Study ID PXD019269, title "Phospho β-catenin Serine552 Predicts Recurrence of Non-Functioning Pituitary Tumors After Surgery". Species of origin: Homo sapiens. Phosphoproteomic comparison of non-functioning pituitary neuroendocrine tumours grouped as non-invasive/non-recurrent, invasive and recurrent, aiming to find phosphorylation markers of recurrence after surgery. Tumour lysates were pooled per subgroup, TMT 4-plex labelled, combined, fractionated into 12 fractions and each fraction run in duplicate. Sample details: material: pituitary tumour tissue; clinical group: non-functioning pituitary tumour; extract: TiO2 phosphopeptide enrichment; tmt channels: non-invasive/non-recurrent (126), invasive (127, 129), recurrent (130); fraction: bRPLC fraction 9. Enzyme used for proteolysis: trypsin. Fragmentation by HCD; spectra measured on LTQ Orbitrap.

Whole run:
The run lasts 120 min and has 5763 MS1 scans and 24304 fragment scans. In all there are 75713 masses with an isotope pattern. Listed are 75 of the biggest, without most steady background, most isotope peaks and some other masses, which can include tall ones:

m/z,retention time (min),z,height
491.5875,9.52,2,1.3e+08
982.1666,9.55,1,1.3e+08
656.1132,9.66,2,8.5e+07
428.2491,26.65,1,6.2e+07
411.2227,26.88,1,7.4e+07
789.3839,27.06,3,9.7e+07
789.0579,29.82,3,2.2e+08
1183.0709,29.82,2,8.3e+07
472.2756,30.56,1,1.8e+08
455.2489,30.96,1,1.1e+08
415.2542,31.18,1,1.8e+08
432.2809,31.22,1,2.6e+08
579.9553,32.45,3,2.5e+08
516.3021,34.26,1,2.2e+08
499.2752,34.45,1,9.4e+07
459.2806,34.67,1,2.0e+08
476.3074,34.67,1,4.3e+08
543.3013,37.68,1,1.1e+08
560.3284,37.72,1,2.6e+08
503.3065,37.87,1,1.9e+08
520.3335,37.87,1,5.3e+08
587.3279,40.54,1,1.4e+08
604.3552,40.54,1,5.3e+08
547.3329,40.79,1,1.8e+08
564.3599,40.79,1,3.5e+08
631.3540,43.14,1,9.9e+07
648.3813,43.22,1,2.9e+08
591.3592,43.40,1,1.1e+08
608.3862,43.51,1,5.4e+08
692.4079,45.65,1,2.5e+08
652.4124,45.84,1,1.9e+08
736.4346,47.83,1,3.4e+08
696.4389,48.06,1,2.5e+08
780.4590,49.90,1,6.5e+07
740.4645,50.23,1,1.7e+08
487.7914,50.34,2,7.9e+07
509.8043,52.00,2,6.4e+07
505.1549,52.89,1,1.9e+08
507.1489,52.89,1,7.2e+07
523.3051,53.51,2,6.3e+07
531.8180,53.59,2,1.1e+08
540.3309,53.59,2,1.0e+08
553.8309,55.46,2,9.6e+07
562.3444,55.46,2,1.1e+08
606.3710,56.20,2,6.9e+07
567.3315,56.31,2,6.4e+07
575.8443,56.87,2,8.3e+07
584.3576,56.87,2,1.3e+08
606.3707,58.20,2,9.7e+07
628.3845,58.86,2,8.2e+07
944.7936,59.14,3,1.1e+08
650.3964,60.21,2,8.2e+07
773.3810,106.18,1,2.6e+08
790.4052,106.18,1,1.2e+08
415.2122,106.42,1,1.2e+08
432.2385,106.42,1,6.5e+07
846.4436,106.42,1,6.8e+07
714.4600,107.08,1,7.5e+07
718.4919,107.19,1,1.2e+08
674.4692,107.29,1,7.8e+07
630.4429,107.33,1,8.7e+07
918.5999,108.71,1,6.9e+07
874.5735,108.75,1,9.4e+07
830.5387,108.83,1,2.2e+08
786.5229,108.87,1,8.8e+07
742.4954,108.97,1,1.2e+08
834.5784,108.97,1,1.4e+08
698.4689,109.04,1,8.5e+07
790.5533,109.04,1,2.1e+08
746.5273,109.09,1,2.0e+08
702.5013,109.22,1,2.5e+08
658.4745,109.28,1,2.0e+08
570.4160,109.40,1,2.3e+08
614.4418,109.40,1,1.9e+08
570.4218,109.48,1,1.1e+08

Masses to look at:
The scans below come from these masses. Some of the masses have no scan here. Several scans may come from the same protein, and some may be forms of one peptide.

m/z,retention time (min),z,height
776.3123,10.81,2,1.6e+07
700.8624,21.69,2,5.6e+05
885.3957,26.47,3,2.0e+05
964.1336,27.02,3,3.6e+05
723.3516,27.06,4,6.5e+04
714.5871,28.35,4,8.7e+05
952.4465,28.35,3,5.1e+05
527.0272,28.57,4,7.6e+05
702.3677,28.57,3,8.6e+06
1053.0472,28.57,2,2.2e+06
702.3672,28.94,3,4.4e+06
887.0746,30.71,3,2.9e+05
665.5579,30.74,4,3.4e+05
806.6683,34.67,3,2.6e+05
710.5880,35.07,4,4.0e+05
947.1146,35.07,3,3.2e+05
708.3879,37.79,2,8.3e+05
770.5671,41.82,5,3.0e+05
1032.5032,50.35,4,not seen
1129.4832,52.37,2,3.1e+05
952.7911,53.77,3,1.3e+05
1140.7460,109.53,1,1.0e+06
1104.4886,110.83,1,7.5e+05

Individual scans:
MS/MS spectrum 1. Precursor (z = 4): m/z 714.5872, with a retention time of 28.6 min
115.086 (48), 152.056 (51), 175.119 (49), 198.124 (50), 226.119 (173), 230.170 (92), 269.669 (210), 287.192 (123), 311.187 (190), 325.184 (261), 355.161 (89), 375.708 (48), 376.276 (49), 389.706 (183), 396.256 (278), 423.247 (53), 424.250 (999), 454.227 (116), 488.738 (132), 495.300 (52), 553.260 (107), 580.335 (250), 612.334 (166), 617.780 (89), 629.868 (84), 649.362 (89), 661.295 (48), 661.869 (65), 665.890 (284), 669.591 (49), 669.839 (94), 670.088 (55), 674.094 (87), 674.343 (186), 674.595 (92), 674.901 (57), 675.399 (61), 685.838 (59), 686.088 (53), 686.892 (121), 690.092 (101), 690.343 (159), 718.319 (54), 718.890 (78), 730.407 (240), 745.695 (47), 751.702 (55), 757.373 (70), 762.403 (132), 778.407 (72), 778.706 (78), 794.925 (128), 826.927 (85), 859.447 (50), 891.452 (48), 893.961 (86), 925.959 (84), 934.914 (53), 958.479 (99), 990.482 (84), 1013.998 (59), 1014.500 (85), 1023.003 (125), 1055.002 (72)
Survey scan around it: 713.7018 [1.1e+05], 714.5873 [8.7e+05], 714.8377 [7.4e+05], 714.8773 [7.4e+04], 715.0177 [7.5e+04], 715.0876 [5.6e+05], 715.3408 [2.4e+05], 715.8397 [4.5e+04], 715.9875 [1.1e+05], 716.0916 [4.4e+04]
Interpretation: [TMT6plex]-GHPQEES[Phospho]EESNVSM[Oxidation]ASLGEK[TMT6plex]R (high, 99%)
From: Secretogranin-1 (CHGB, P05060)
Labelled peaks: 175.12 = y1 | 198.12 = int PQ-CO | 226.12 = int PQ | 230.17 = cleaved tag | 287.19 = b1 | 325.18 = b4²⁺ | 355.16 = int PQE | 389.71 = b5²⁺ | 396.26 = a2 | 424.25 = b2 | 454.23 = b6²⁺ | 488.74 = b7-H3PO4²⁺ | 495.30 = y7²⁺ | 553.26 = b8-H3PO4²⁺ | 580.34 = y9-CH4SO²⁺ | 612.33 = y9²⁺ | 617.78 = b9-H3PO4²⁺ | 629.87 = y10-CH4SO²⁺ | 649.36 = b4 | 661.30 = b10-H3PO4²⁺ | 661.87 = y10²⁺ | 686.89 = y11-CH4SO²⁺ | 690.09 = p-H3PO4⁴⁺ | 690.34 = p-H3PO4⁴⁺ M+1 | 718.32 = b11-H3PO4²⁺ | 718.89 = y11²⁺ | 730.41 = y12-CH4SO²⁺ | 762.40 = y12²⁺ | 778.41 = b5 | 794.93 = y13-CH4SO²⁺ | 826.93 = y13²⁺ | 859.45 = y14-CH4SO²⁺ | 891.45 = y14²⁺ | 925.96 = y15-H3PO4²⁺ | 990.48 = y16-H3PO4²⁺ | 1055.00 = y17-H3PO4²⁺

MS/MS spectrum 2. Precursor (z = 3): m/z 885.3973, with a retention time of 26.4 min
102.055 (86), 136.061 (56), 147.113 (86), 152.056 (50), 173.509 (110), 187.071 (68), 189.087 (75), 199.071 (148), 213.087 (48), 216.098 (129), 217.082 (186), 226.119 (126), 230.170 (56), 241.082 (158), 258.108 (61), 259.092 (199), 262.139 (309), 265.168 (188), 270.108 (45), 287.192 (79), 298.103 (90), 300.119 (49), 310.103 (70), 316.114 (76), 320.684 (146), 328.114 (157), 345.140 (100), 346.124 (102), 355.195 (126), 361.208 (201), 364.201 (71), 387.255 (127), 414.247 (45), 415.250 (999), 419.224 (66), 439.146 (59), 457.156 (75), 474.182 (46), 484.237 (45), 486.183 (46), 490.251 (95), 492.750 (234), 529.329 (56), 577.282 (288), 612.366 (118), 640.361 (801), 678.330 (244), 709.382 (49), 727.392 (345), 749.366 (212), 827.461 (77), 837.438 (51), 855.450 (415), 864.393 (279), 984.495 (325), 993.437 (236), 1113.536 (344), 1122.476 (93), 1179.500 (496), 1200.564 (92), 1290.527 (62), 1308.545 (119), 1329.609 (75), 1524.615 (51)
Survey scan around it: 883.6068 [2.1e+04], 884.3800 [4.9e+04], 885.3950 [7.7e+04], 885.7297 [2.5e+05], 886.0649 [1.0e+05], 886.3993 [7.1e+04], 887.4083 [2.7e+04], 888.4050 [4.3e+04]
Interpretation: [TMT6plex]-QEASFSSFSSSSASSMT[Phospho]EMK[TMT6plex] (very low, 20%); or [TMT6plex]-QEASFSSFSSSSASS[Phospho]MTEMK[TMT6plex] (very low, 15%); or [TMT6plex]-QEASFSSFSSSSAS[Phospho]SMTEMK[TMT6plex] (very low, 15%)
The peaks do not settle the modification site.
From: Titin (TTN, Q8WZ42), if the peptide is right
Labelled peaks for the leading candidate: 102.06 = immonium E | 230.17 = cleaved tag | 1113.54 = b8 | 1122.48 = y7 | 1200.56 = b9 | 1524.62 = y12-NH3

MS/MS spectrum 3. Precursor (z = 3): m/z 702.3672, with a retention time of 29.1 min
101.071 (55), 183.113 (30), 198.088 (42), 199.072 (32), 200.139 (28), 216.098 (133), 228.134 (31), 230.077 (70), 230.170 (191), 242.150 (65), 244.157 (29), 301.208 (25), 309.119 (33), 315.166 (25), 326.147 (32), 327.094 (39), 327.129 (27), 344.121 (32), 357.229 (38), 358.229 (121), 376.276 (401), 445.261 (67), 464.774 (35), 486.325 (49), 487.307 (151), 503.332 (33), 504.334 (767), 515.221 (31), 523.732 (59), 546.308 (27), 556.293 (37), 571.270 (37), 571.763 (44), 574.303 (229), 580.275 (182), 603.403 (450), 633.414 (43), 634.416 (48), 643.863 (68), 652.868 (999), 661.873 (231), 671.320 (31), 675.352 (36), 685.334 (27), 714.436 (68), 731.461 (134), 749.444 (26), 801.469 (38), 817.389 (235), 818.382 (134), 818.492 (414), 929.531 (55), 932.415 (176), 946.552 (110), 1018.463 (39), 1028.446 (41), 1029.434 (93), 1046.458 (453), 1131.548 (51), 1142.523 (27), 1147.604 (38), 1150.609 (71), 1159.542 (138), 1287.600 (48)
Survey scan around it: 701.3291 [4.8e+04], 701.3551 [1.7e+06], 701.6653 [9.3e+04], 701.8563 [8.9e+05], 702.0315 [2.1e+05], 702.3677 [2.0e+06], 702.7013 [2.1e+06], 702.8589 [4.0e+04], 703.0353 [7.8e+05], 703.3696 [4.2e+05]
Interpretation: [TMT6plex]-QSEENN[Deamidated]NLQSQVQK[TMT6plex] (medium, 65%); or [TMT6plex]-QSEEN[Deamidated]NNLQSQVQK[TMT6plex] (very low, 30%)
The peaks do not settle the modification site.
From: Isoform 2 of Retrotransposon-derived protein PEG10 (PEG10, Q86TG7-2) (or a close relative)
Labelled peaks for the leading candidate: 101.07 = immonium Q | 198.09 = int QS-H2O | 200.14 = int NL-CO | 216.10 = int QS | 228.13 = int NL | 230.08 = int NN[Deamidated] | 230.17 = cleaved tag | 242.15 = int LQ | 244.16 = y2-NH3²⁺ | 315.17 = int SQV | 344.12 = int NN[Deamidated]N | 358.23 = b1 | 376.28 = y1 | 445.26 = b2 | 464.77 = y6-H2O²⁺ | 486.33 = y2-H2O | 487.31 = y2-NH3 | 504.33 = y2 | 546.31 = a3 | 556.29 = b3-H2O | 574.30 = b3 | 603.40 = y3 | 685.33 = b4-H2O | 714.44 = y4-NH3 | 731.46 = y4 | 801.47 = y5-NH3 | 817.39 = b5 | 818.49 = y5 | 929.53 = y6-NH3 | 932.42 = b6 | 946.55 = y6 | 1018.46 = a7 | 1028.45 = b7-H2O | 1029.43 = b7-NH3 | 1046.46 = b7 | 1131.55 = a8 | 1142.52 = b8-NH3 | 1159.54 = b8 | 1287.60 = b9

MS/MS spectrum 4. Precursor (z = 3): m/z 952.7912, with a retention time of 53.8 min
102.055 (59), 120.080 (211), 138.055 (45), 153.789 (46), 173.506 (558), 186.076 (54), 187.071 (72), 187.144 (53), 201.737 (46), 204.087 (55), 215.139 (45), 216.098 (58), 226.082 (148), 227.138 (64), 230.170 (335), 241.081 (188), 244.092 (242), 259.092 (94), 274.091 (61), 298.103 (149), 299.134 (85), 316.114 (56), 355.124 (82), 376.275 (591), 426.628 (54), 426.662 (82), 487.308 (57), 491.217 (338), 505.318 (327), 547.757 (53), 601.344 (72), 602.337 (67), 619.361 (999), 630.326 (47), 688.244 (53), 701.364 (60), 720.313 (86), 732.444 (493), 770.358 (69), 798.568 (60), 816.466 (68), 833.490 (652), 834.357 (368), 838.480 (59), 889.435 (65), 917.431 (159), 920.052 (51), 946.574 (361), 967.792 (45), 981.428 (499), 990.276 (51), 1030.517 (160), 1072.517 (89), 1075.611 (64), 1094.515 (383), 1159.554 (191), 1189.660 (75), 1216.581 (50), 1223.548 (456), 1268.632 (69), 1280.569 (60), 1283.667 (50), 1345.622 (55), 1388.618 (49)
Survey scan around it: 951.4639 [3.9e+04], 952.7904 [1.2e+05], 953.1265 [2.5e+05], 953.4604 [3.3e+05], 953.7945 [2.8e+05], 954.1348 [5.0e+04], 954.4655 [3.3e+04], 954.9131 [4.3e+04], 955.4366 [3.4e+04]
Interpretation: [TMT6plex]-NM[Oxidation]NDNFLEGEEENELTLNEK[TMT6plex] (high, 99%)
From: Secretogranin-1 (CHGB, P05060)
Labelled peaks: 102.06 = immonium E | 120.08 = immonium F | 187.07 = int EG | 187.14 = int LT-CO | 215.14 = int LT | 216.10 = int EN-CO | 226.08 = int EN-H2O | 230.17 = cleaved tag | 241.08 = int EE-H2O | 244.09 = int EN | 259.09 = int EE | 298.10 = int EGE-H2O | 316.11 = int EGE | 376.28 = y1 | 487.31 = y2-H2O | 505.32 = y2 | 601.34 = y3-H2O | 602.34 = y3-NH3 | 619.36 = y3 | 720.31 = b4 | 732.44 = y4 | 770.36 = b5-CH4SO | 816.47 = y5-NH3 | 833.49 = y5 | 834.36 = b5 | 917.43 = b6-CH4SO | 946.57 = y6 | 981.43 = b6 | 1030.52 = b7-CH4SO | 1075.61 = y7 | 1094.52 = b7 | 1159.55 = b8-CH4SO | 1189.66 = y8 | 1216.58 = b9-CH4SO | 1223.55 = b8 | 1280.57 = b9 | 1345.62 = b10-CH4SO

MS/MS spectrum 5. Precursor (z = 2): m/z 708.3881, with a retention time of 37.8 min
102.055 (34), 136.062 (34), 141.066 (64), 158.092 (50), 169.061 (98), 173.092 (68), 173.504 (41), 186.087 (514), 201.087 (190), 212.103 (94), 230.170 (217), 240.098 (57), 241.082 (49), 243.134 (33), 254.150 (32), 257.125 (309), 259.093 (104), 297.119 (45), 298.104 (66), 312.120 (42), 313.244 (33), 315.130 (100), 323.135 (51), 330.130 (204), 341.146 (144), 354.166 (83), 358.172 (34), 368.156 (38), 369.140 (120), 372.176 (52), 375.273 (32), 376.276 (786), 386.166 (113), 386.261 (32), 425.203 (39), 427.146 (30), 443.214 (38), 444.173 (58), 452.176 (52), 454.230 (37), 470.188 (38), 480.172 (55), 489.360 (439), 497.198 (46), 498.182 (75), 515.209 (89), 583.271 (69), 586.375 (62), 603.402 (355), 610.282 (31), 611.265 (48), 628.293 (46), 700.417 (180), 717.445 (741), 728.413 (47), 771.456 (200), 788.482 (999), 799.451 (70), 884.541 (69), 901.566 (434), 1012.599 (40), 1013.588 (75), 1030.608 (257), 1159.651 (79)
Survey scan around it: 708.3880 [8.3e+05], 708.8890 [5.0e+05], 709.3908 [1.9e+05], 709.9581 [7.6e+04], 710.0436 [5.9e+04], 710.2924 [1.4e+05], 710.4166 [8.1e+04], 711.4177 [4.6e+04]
Interpretation: ANAEELANNLK[TMT6plex] (high, 99%)
From: ATP-dependent RNA helicase DDX42 (DDX42, Q86XP3)
Labelled peaks: 102.06 = immonium E | 158.09 = a2 | 169.06 = b2-NH3 | 173.09 = int AE-CO | 186.09 = b2 | 201.09 = int AE | 230.17 = cleaved tag | 240.10 = b3-NH3 | 241.08 = int EE-H2O | 243.13 = int EL | 257.13 = b3 | 259.09 = int EE | 297.12 = int NAE-H2O | 312.12 = int AEE-H2O | 315.13 = int NAE | 330.13 = int AEE | 354.17 = int EEL-H2O | 358.17 = a4 | 368.16 = b4-H2O | 369.14 = b4-NH3 | 372.18 = int EEL | 376.28 = y1 | 386.17 = b4 | 443.21 = int AEEL | 444.17 = int NAEE | 489.36 = y2 | 497.20 = b5-H2O | 498.18 = b5-NH3 | 515.21 = b5 | 586.38 = y3-NH3 | 603.40 = y3 | 610.28 = b6-H2O | 611.27 = b6-NH3 | 628.29 = b6 | 700.42 = y4-NH3 | 717.45 = y4 | 771.46 = y5-NH3 | 788.48 = y5 | 884.54 = y6-NH3 | 901.57 = y6 | 1012.60 = y7-H2O | 1013.59 = y7-NH3 | 1030.61 = y7 | 1159.65 = y8

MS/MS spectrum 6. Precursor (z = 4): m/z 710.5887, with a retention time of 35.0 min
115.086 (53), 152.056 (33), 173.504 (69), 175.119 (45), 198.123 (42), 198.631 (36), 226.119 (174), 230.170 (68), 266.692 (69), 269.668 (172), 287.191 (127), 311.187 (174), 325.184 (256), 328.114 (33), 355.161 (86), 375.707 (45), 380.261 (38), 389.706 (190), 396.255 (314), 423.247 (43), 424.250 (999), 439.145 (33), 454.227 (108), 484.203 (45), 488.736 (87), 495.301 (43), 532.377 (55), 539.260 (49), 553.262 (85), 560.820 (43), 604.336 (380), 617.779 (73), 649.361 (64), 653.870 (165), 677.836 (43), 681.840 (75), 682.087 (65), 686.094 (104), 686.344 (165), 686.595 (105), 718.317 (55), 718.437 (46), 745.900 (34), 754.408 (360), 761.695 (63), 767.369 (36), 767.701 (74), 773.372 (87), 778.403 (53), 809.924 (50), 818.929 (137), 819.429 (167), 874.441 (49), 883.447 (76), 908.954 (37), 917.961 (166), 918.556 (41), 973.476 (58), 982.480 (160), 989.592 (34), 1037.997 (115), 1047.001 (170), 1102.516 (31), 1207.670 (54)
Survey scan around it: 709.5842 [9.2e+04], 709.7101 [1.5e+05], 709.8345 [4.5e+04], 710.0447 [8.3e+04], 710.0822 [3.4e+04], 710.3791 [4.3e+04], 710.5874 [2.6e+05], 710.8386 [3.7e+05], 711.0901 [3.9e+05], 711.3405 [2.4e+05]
Compared with scan 1, the neutral mass is about 15.99 Da lighter. The peaks in common include that scan's b2, b4, b4²⁺, b5, b5²⁺, b6²⁺, y1 and y7²⁺. Shifted by that mass, divided by the ion's charge: scan 1's y9²⁺ to 604.34, y10²⁺ to 653.87, y12²⁺ to 754.41, y13²⁺ to 818.93, y14²⁺ to 883.45.
Interpretation: [TMT6plex]-GHPQEES[Phospho]EESNVSMASLGEK[TMT6plex]R (high, 99%)
From: Secretogranin-1 (CHGB, P05060)
Labelled peaks: 175.12 = y1 | 198.12 = int PQ-CO | 226.12 = int PQ | 230.17 = cleaved tag | 266.69 = y2²⁺ | 287.19 = b1 | 325.18 = b4²⁺ | 355.16 = int PQE | 389.71 = b5²⁺ | 396.26 = a2 | 424.25 = b2 | 454.23 = b6²⁺ | 484.20 = int PQEE | 488.74 = b7-H3PO4²⁺ | 495.30 = y7²⁺ | 532.38 = y2 | 553.26 = b8-H3PO4²⁺ | 560.82 = y8²⁺ | 604.34 = y9²⁺ | 617.78 = b9-H3PO4²⁺ | 649.36 = b4 | 653.87 = y10²⁺ | 686.09 = p-H3PO4⁴⁺ | 686.34 = p-H3PO4⁴⁺ M+1 | 686.60 = p-H3PO4⁴⁺ M+2 | 718.32 = b11-H3PO4²⁺ | 718.44 = y4 | 745.90 = y12-NH3²⁺ | 754.41 = y12²⁺ | 778.40 = b5 | 809.92 = y13-H2O²⁺ | 818.93 = y13²⁺ | 819.43 = y13²⁺ M+1 | 874.44 = y14-H2O²⁺ | 883.45 = y14²⁺ | 917.96 = y15-H3PO4²⁺ | 918.56 = y6 | 982.48 = y16-H3PO4²⁺ | 989.59 = y7 | 1047.00 = y17-H3PO4²⁺ | 1207.67 = y9

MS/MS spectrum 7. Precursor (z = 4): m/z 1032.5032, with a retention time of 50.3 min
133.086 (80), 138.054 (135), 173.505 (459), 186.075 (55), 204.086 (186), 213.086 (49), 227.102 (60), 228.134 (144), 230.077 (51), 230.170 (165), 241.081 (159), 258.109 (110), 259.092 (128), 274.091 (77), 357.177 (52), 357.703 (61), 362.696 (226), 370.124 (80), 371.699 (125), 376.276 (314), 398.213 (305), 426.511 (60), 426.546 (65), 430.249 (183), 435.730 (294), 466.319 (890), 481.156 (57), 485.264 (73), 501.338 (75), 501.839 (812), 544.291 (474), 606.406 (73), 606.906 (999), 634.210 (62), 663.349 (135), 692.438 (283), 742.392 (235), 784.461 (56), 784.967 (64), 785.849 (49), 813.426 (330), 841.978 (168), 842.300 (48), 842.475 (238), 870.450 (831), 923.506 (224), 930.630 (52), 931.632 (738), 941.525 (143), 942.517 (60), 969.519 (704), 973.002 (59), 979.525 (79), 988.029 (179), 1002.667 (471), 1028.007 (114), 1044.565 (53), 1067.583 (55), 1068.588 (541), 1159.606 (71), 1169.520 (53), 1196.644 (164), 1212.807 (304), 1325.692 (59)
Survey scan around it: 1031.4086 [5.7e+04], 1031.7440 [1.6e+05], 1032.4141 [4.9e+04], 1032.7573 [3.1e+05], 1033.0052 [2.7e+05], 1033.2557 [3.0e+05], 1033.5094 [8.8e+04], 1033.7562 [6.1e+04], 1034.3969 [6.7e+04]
Interpretation: [TMT6plex]-AENPTAGVVQEEEEDNLEYDS[Phospho]DGNPIAPTK[TMT6plex]K[TMT6plex] (high, 99%)
From: ATP-dependent RNA helicase DDX42 (DDX42, Q86XP3)
Labelled peaks: 228.13 = int VQ | 230.08 = int DN | 230.17 = cleaved tag | 241.08 = int EE-H2O | 258.11 = int QE | 259.09 = int EE | 357.18 = int VQE | 376.28 = y1 | 430.25 = b2 | 466.32 = y4²⁺ | 501.84 = y5²⁺ | 544.29 = b3 | 606.91 = y7²⁺ | 692.44 = y9²⁺ | 742.39 = b5 | 784.46 = y11-H3PO4²⁺ | 784.97 = y11-H3PO4²⁺ M+1 | 813.43 = b6 | 841.98 = y12-H3PO4²⁺ | 842.48 = y12-H3PO4²⁺ M+1 | 870.45 = b7 | 923.51 = y13-H3PO4²⁺ | 931.63 = y4 | 941.53 = a8 | 969.52 = b8 | 988.03 = y14-H3PO4²⁺ | 1002.67 = y5 | 1028.01 = p-H2O⁴⁺ | 1044.57 = y15-H3PO4²⁺ | 1068.59 = b9 | 1196.64 = b10 | 1212.81 = y7 | 1325.69 = b11

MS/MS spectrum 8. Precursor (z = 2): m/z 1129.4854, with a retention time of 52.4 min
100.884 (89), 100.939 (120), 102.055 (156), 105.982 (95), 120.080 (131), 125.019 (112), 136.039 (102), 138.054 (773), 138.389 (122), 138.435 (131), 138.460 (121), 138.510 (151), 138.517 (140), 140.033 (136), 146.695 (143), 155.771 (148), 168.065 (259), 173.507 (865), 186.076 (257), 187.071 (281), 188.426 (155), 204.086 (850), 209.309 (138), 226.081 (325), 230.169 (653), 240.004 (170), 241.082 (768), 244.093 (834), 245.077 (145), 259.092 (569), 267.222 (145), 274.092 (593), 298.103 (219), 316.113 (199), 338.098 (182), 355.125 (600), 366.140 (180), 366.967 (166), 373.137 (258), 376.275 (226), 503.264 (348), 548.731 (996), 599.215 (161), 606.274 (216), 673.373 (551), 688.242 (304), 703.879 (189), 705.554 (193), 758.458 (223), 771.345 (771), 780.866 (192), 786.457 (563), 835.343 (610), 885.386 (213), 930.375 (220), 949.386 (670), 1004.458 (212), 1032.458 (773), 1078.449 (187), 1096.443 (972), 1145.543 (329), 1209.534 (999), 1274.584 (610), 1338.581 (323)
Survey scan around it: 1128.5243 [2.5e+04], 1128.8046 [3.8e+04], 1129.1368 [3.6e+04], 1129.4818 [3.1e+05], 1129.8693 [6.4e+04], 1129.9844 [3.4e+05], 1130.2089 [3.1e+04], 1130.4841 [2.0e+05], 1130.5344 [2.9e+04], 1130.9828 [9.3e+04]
Interpretation: [TMT6plex]-DNM[Oxidation]NDNFLEGEEENELT (medium, 75%)
From: Secretogranin-1 (CHGB, P05060), if the peptide is right
Labelled peaks: 102.06 = y1-H2O | 120.08 = immonium F | 230.17 = cleaved tag | 606.27 = b3 | 771.35 = b5-CH4SO | 835.34 = b5 | 885.39 = b6-CH4SO | 949.39 = b6 | 1032.46 = b7-CH4SO | 1078.45 = b7-H2O | 1145.54 = b8-CH4SO | 1209.53 = b8 | 1274.58 = b9-CH4SO | 1338.58 = b9

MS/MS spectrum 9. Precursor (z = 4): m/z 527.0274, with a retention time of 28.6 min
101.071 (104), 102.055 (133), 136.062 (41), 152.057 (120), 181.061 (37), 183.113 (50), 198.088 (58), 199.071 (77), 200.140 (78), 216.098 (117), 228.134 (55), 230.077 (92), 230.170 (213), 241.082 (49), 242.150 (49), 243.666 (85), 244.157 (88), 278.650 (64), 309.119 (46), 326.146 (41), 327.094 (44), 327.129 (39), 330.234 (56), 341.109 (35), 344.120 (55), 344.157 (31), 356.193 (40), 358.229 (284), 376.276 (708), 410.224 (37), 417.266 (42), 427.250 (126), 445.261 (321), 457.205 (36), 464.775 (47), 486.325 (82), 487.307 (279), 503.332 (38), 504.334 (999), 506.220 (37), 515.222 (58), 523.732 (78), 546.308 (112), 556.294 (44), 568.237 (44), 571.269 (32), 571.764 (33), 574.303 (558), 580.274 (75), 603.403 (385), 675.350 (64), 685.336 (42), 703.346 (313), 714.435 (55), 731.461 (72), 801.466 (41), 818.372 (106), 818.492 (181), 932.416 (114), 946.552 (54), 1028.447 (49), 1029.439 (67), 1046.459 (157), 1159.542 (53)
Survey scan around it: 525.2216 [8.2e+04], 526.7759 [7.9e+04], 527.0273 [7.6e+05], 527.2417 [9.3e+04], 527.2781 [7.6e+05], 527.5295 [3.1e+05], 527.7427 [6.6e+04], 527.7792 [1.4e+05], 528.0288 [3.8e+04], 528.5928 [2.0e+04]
Interpretation: [TMT6plex]-QSEEN[Deamidated]NNLQSQVQK[TMT6plex] (fairly high, 90%); or [TMT6plex]-QSEENN[Deamidated]NLQSQVQK[TMT6plex] (very low, 5%)
The peaks do not settle the modification site.
From: Isoform 2 of Retrotransposon-derived protein PEG10 (PEG10, Q86TG7-2) (or a close relative)
Labelled peaks for the leading candidate: 101.07 = immonium Q | 102.06 = immonium E | 198.09 = int QS-H2O | 200.14 = int NL-CO | 216.10 = int QS | 228.13 = int NL | 230.08 = int N[Deamidated]N | 230.17 = cleaved tag | 242.15 = int LQ | 244.16 = y2-NH3²⁺ | 326.15 = int QSQ-H2O | 330.23 = a1 | 344.12 = int N[Deamidated]NN | 344.16 = int QSQ | 356.19 = int NLQ | 358.23 = b1 | 376.28 = y1 | 417.27 = a2 | 427.25 = b2-H2O | 445.26 = b2 | 457.21 = int N[Deamidated]NNL | 464.78 = y6-H2O²⁺ | 486.33 = y2-H2O | 487.31 = y2-NH3 | 504.33 = y2 | 546.31 = a3 | 556.29 = b3-H2O | 574.30 = b3 | 603.40 = y3 | 675.35 = a4 | 685.34 = b4-H2O | 703.35 = b4 | 714.44 = y4-NH3 | 731.46 = y4 | 801.47 = y5-NH3 | 818.37 = b5 | 818.49 = y5 | 932.42 = b6 | 946.55 = y6 | 1028.45 = b7-H2O | 1029.44 = b7-NH3 | 1046.46 = b7 | 1159.54 = b8

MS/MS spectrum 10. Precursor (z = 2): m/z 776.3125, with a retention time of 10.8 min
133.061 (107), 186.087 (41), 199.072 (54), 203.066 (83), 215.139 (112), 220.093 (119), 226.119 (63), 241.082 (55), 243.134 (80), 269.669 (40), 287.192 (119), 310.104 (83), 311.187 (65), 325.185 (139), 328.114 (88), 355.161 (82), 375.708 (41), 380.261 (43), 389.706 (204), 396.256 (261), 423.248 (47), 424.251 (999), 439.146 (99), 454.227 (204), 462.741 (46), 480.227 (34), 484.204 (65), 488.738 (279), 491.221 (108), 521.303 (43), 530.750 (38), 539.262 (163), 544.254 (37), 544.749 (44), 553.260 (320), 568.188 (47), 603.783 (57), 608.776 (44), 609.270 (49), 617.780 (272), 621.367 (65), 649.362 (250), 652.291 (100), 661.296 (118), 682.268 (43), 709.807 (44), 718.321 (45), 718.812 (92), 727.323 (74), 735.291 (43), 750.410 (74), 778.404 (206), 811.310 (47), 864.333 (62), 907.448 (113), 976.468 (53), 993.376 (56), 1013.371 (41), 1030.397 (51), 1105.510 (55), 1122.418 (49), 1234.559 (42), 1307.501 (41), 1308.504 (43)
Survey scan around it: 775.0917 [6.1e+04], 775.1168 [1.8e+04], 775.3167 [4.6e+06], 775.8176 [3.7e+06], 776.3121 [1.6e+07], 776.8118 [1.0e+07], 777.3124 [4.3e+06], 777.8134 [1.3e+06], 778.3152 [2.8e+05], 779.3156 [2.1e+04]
Compared with scan 6, the neutral mass is about 1287.72 Da lighter. The peaks in common include that scan's b1, b2, b4, b5, b5²⁺ and b6²⁺.
Interpretation: [TMT6plex]-GHPQEES[Phospho]EESN (high, 99%)
From: Secretogranin-1 (CHGB, P05060)
Labelled peaks: 133.06 = y1 | 203.07 = y2-NH3 | 220.09 = y2 | 226.12 = int PQ | 287.19 = b1 | 355.16 = int PQE | 389.71 = b5²⁺ | 396.26 = a2 | 424.25 = b2 | 454.23 = b6²⁺ | 484.20 = int PQEE | 488.74 = b7-H3PO4²⁺ | 521.30 = b3 | 553.26 = b8-H3PO4²⁺ | 617.78 = b9-H3PO4²⁺ | 621.37 = a4 | 649.36 = b4 | 661.30 = b10-H3PO4²⁺ | 727.32 = p-H3PO4²⁺ | 750.41 = a5 | 778.40 = b5 | 907.45 = b6 | 976.47 = b7-H3PO4 | 1030.40 = y9-H3PO4 | 1105.51 = b8-H3PO4 | 1234.56 = b9-H3PO4

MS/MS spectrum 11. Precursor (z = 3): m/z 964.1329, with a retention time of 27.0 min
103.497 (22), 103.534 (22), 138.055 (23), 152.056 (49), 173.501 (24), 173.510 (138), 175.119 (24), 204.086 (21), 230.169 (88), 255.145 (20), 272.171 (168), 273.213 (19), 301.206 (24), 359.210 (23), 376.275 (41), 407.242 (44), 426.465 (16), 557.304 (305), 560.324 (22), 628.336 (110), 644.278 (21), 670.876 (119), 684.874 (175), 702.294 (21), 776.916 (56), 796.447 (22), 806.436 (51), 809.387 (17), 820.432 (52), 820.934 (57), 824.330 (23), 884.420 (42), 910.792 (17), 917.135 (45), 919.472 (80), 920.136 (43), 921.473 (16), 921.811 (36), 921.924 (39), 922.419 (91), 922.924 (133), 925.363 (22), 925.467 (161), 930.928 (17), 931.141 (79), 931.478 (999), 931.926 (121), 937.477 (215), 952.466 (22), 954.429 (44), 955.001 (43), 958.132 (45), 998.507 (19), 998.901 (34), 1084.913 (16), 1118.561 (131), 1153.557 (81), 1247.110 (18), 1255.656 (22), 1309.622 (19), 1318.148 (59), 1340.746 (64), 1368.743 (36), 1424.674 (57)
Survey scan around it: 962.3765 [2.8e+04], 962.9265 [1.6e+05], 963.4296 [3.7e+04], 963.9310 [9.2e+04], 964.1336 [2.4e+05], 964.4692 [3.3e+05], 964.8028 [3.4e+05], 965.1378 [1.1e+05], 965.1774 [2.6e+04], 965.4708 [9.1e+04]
Interpretation: [TMT6plex]-ATASPRPSSGNIPSSPTASGGGS[Phospho]PTSPR (fairly high, 95%)
From: Bridging integrator 2 (BIN2, Q9UBW5)
Labelled peaks: 175.12 = y1 | 230.17 = cleaved tag | 255.15 = y2-NH3 | 272.17 = y2 | 273.21 = a1 | 301.21 = b1 | 407.24 = b6²⁺ | 557.30 = y5 | 560.32 = b4 | 628.34 = b11²⁺ | 684.87 = b12²⁺ | 776.92 = b14²⁺ | 796.45 = b6-NH3 | 820.43 = b15²⁺ | 820.93 = b15²⁺ M+1 | 884.42 = y10-H3PO4 | 931.48 = p-H3PO4³⁺ | 955.00 = b18²⁺ | 958.13 = p-H2O³⁺ | 1118.56 = b23-H3PO4²⁺ | 1153.56 = y13-H3PO4 | 1255.66 = b11 | 1340.75 = a12 | 1368.74 = b12 | 1424.67 = y16-H3PO4

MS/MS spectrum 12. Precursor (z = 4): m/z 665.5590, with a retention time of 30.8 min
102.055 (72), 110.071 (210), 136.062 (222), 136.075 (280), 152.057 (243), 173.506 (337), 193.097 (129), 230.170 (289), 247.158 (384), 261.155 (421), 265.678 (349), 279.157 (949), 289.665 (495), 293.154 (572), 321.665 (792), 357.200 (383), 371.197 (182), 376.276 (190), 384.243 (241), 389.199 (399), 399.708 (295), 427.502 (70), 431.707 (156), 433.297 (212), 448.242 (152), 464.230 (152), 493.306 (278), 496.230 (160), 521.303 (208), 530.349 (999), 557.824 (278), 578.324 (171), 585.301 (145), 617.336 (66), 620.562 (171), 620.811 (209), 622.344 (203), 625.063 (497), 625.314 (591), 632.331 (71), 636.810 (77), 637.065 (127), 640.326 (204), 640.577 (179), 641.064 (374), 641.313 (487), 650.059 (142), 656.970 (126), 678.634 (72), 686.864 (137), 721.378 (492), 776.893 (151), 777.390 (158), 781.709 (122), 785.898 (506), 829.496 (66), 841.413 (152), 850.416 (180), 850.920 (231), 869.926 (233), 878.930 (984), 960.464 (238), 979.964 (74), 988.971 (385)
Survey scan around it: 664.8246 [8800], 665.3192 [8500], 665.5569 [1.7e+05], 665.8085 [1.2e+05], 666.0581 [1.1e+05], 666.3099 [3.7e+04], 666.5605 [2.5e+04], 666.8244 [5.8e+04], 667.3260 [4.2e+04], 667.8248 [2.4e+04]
Interpretation: [TMT6plex]-M[Oxidation]AHGYGEES[Phospho]EEERGLEPGK[TMT6plex] (high, 99%)
From: Secretogranin-1 (CHGB, P05060)
Labelled peaks: 102.06 = immonium E | 110.07 = immonium H | 136.08 = immonium Y | 230.17 = cleaved tag | 265.68 = y3²⁺ | 293.15 = b3²⁺ | 321.67 = b4²⁺ | 376.28 = y1 | 384.24 = b2-CH4SO | 431.71 = b6²⁺ | 433.30 = y2 | 448.24 = b2 | 493.31 = y7²⁺ | 496.23 = b7²⁺ | 521.30 = b3-CH4SO | 530.35 = y3 | 557.82 = y8²⁺ | 578.32 = b4-CH4SO | 585.30 = b3 | 622.34 = y9²⁺ | 641.06 = p-H3PO4⁴⁺ | 641.31 = p-H3PO4⁴⁺ M+1 | 686.86 = y10²⁺ | 721.38 = y11-H3PO4²⁺ | 785.90 = y12-H3PO4²⁺ | 829.50 = y6 | 850.42 = y13-H3PO4²⁺ | 850.92 = y13-H3PO4²⁺ M+1 | 878.93 = y14-H3PO4²⁺ | 960.46 = y15-H3PO4²⁺ | 988.97 = y16-H3PO4²⁺

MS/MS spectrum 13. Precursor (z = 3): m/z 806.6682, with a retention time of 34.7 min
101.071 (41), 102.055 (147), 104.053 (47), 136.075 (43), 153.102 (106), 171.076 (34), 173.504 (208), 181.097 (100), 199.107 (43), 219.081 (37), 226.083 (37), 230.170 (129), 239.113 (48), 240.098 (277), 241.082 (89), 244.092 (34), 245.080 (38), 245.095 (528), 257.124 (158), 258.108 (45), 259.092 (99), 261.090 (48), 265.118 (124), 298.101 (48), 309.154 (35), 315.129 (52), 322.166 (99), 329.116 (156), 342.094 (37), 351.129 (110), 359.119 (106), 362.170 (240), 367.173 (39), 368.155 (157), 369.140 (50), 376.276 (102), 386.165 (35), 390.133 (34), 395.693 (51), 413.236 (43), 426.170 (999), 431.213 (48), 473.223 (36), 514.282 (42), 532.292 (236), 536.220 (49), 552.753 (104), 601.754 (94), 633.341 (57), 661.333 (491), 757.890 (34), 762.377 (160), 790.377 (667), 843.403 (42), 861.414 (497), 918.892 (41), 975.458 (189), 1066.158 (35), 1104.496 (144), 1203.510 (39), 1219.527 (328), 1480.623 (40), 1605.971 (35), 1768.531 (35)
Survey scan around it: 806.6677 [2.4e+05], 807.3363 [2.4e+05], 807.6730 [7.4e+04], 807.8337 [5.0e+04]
Interpretation: [TMT6plex]-GSGTEEANEDMEEQQQPM[Oxidation]Y (high, 98%)
From: Large neutral amino acids transporter small subunit 2 (SLC7A8, Q9UHI5)
Labelled peaks: 101.07 = immonium Q | 102.06 = immonium E | 104.05 = immonium M | 136.08 = immonium Y | 226.08 = int NE-H2O | 230.17 = cleaved tag | 240.10 = int EQ-H2O | 241.08 = int EE-H2O | 244.09 = int NE | 245.10 = int PM[Oxidation] | 257.12 = int QQ | 258.11 = int EQ | 259.09 = int EE | 261.09 = int ME | 265.12 = y2-CH4SO | 315.13 = int EAN | 329.12 = y2 | 359.12 = int NED | 362.17 = y3-CH4SO | 368.16 = int EQQ-H2O | 386.17 = int EQQ | 390.13 = int MEE | 413.24 = b3-H2O | 426.17 = y3 | 514.28 = b4-H2O | 532.29 = b4 | 536.22 = y4-H2O | 633.34 = a5 | 661.33 = b5 | 762.38 = a6 | 790.38 = b6 | 843.40 = b7-H2O | 861.41 = b7 | 975.46 = b8 | 1104.50 = b9 | 1219.53 = b10

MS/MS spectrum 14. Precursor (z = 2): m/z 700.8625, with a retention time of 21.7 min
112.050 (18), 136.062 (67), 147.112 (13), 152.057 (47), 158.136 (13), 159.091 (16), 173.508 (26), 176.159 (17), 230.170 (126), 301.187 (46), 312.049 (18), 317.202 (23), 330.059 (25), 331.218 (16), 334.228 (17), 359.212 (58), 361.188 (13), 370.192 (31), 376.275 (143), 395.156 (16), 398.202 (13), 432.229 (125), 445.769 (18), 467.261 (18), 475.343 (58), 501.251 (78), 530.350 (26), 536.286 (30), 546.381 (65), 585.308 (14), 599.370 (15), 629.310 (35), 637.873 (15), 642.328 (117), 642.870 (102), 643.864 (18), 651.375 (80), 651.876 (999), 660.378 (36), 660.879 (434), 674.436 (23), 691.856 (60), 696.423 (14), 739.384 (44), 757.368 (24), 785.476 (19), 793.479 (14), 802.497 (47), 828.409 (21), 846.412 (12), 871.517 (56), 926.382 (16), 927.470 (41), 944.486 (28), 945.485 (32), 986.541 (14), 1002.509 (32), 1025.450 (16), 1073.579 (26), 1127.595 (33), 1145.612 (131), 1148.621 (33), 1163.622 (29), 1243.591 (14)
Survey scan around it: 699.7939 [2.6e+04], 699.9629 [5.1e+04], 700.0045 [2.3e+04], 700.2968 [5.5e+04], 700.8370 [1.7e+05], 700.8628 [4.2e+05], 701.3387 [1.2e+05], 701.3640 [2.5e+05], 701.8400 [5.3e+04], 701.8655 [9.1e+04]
Interpretation: [TMT6plex]-SDS[Phospho]QQAVK[TMT6plex] (high, 99%)
From: Sorting nexin-17 (SNX17, Q15036)
Labelled peaks: 230.17 = cleaved tag | 317.20 = b1 | 376.28 = y1 | 432.23 = b2 | 475.34 = y2 | 501.25 = b3-H3PO4 | 546.38 = y3 | 629.31 = b4-H3PO4 | 651.88 = p-H3PO4²⁺ | 674.44 = y4 | 691.86 = p-H2O²⁺ | 757.37 = b5-H3PO4 | 785.48 = y5-NH3 | 802.50 = y5 | 828.41 = b6-H3PO4 | 871.52 = y6-H3PO4 | 926.38 = b6 | 927.47 = b7-H3PO4 | 986.54 = y7-H3PO4 | 1025.45 = b7

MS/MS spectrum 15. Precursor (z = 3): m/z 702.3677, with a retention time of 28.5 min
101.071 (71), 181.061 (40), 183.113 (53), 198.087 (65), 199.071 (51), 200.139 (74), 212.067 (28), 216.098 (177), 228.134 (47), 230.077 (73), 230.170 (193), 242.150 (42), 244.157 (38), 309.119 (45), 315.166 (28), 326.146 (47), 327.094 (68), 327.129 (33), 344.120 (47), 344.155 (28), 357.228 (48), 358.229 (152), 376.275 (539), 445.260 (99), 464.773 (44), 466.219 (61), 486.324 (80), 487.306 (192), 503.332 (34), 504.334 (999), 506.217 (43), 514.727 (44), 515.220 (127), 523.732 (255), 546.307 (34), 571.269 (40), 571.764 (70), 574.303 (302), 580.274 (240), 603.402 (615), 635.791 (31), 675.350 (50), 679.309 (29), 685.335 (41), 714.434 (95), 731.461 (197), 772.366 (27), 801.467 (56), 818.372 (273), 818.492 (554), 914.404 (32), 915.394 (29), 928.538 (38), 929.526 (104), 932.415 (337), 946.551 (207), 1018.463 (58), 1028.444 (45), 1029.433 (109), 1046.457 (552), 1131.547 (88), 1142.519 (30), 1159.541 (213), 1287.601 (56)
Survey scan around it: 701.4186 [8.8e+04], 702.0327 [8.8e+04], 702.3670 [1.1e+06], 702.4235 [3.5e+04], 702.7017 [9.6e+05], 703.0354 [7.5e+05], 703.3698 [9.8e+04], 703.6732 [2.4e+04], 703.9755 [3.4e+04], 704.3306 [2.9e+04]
The same neutral mass as scan 9, at another charge and at about the same time. The peaks in common include that scan's b7, b8, y1, y2, y3, y4, y5 and y6.
Interpretation: [TMT6plex]-QSEEN[Deamidated]NNLQSQVQK[TMT6plex] (high, 98%)
From: Isoform 2 of Retrotransposon-derived protein PEG10 (PEG10, Q86TG7-2) (or a close relative)
Labelled peaks: 101.07 = immonium Q | 198.09 = int QS-H2O | 200.14 = int NL-CO | 216.10 = int QS | 228.13 = int NL | 230.08 = int N[Deamidated]N | 230.17 = cleaved tag | 242.15 = int LQ | 244.16 = y2-NH3²⁺ | 315.17 = int SQV | 326.15 = int QSQ-H2O | 344.12 = int N[Deamidated]NN | 344.16 = int QSQ | 358.23 = b1 | 376.28 = y1 | 445.26 = b2 | 464.77 = y6-H2O²⁺ | 486.32 = y2-H2O | 487.31 = y2-NH3 | 504.33 = y2 | 546.31 = a3 | 574.30 = b3 | 603.40 = y3 | 685.34 = b4-H2O | 714.43 = y4-NH3 | 731.46 = y4 | 801.47 = y5-NH3 | 818.37 = b5 | 818.49 = y5 | 914.40 = b6-H2O | 915.39 = b6-NH3 | 928.54 = y6-H2O | 929.53 = y6-NH3 | 932.42 = b6 | 946.55 = y6 | 1018.46 = a7 | 1028.44 = b7-H2O | 1029.43 = b7-NH3 | 1046.46 = b7 | 1131.55 = a8 | 1142.52 = b8-NH3 | 1159.54 = b8 | 1287.60 = b9

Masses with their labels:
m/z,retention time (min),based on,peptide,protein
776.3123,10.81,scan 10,[TMT6plex]-GHPQEES[Phospho]EESN,CHGB
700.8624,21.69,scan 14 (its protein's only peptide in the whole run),[TMT6plex]-SDS[Phospho]QQAVK[TMT6plex],SNX17 (rests on one peptide)
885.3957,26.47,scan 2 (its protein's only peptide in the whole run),[TMT6plex]-QEASFSSFSSSSASSMT[Phospho]EMK[TMT6plex] (only a guess),"TTN, if the peptide is right (rests on one peptide)"
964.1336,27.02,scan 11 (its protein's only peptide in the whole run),[TMT6plex]-ATASPRPSSGNIPSSPTASGGGS[Phospho]PTSPR,BIN2 (rests on one peptide)
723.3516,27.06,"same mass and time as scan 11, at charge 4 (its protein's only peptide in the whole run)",[TMT6plex]-ATASPRPSSGNIPSSPTASGGGS[Phospho]PTSPR,BIN2 (rests on one peptide)
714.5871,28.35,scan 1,[TMT6plex]-GHPQEES[Phospho]EESNVSM[Oxidation]ASLGEK[TMT6plex]R,CHGB
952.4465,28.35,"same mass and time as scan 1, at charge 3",[TMT6plex]-GHPQEES[Phospho]EESNVSM[Oxidation]ASLGEK[TMT6plex]R,CHGB
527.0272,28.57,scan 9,[TMT6plex]-QSEEN[Deamidated]NNLQSQVQK[TMT6plex] (site uncertain),PEG10 (or a close relative)
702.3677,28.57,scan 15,[TMT6plex]-QSEEN[Deamidated]NNLQSQVQK[TMT6plex],PEG10 (or a close relative)
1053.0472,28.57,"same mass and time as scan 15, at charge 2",[TMT6plex]-QSEEN[Deamidated]NNLQSQVQK[TMT6plex],PEG10 (or a close relative)
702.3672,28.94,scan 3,[TMT6plex]-QSEENN[Deamidated]NLQSQVQK[TMT6plex] (site uncertain),PEG10 (or a close relative)
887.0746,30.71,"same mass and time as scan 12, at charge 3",[TMT6plex]-M[Oxidation]AHGYGEES[Phospho]EEERGLEPGK[TMT6plex],CHGB
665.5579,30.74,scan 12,[TMT6plex]-M[Oxidation]AHGYGEES[Phospho]EEERGLEPGK[TMT6plex],CHGB
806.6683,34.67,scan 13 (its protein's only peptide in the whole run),[TMT6plex]-GSGTEEANEDMEEQQQPM[Oxidation]Y,SLC7A8 (rests on one peptide)
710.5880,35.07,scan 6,[TMT6plex]-GHPQEES[Phospho]EESNVSMASLGEK[TMT6plex]R,CHGB
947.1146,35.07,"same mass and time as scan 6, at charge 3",[TMT6plex]-GHPQEES[Phospho]EESNVSMASLGEK[TMT6plex]R,CHGB
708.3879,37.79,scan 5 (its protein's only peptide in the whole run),ANAEELANNLK[TMT6plex],DDX42 (rests on one peptide)
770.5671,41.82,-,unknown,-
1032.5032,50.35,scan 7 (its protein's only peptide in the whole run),[TMT6plex]-AENPTAGVVQEEEEDNLEYDS[Phospho]DGNPIAPTK[TMT6plex]K[TMT6plex],DDX42 (rests on one peptide)
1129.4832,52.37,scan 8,[TMT6plex]-DNM[Oxidation]NDNFLEGEEENELT (uncertain),"CHGB, if the peptide is right"
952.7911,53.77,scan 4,[TMT6plex]-NM[Oxidation]NDNFLEGEEENELTLNEK[TMT6plex],CHGB
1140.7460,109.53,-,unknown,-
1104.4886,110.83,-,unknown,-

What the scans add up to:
- Scans 1, 4, 6, 10 and 12: 4 peptides of Secretogranin-1 (CHGB, P05060). These scans cover residues 305-325, 397-415 and 541-560 of its 677 residues. Scan 8 may belong here too.
- Scans 5 and 7: 2 peptides of ATP-dependent RNA helicase DDX42 (DDX42, Q86XP3). These scans cover residues 165-195 and 509-519 of its 938 residues.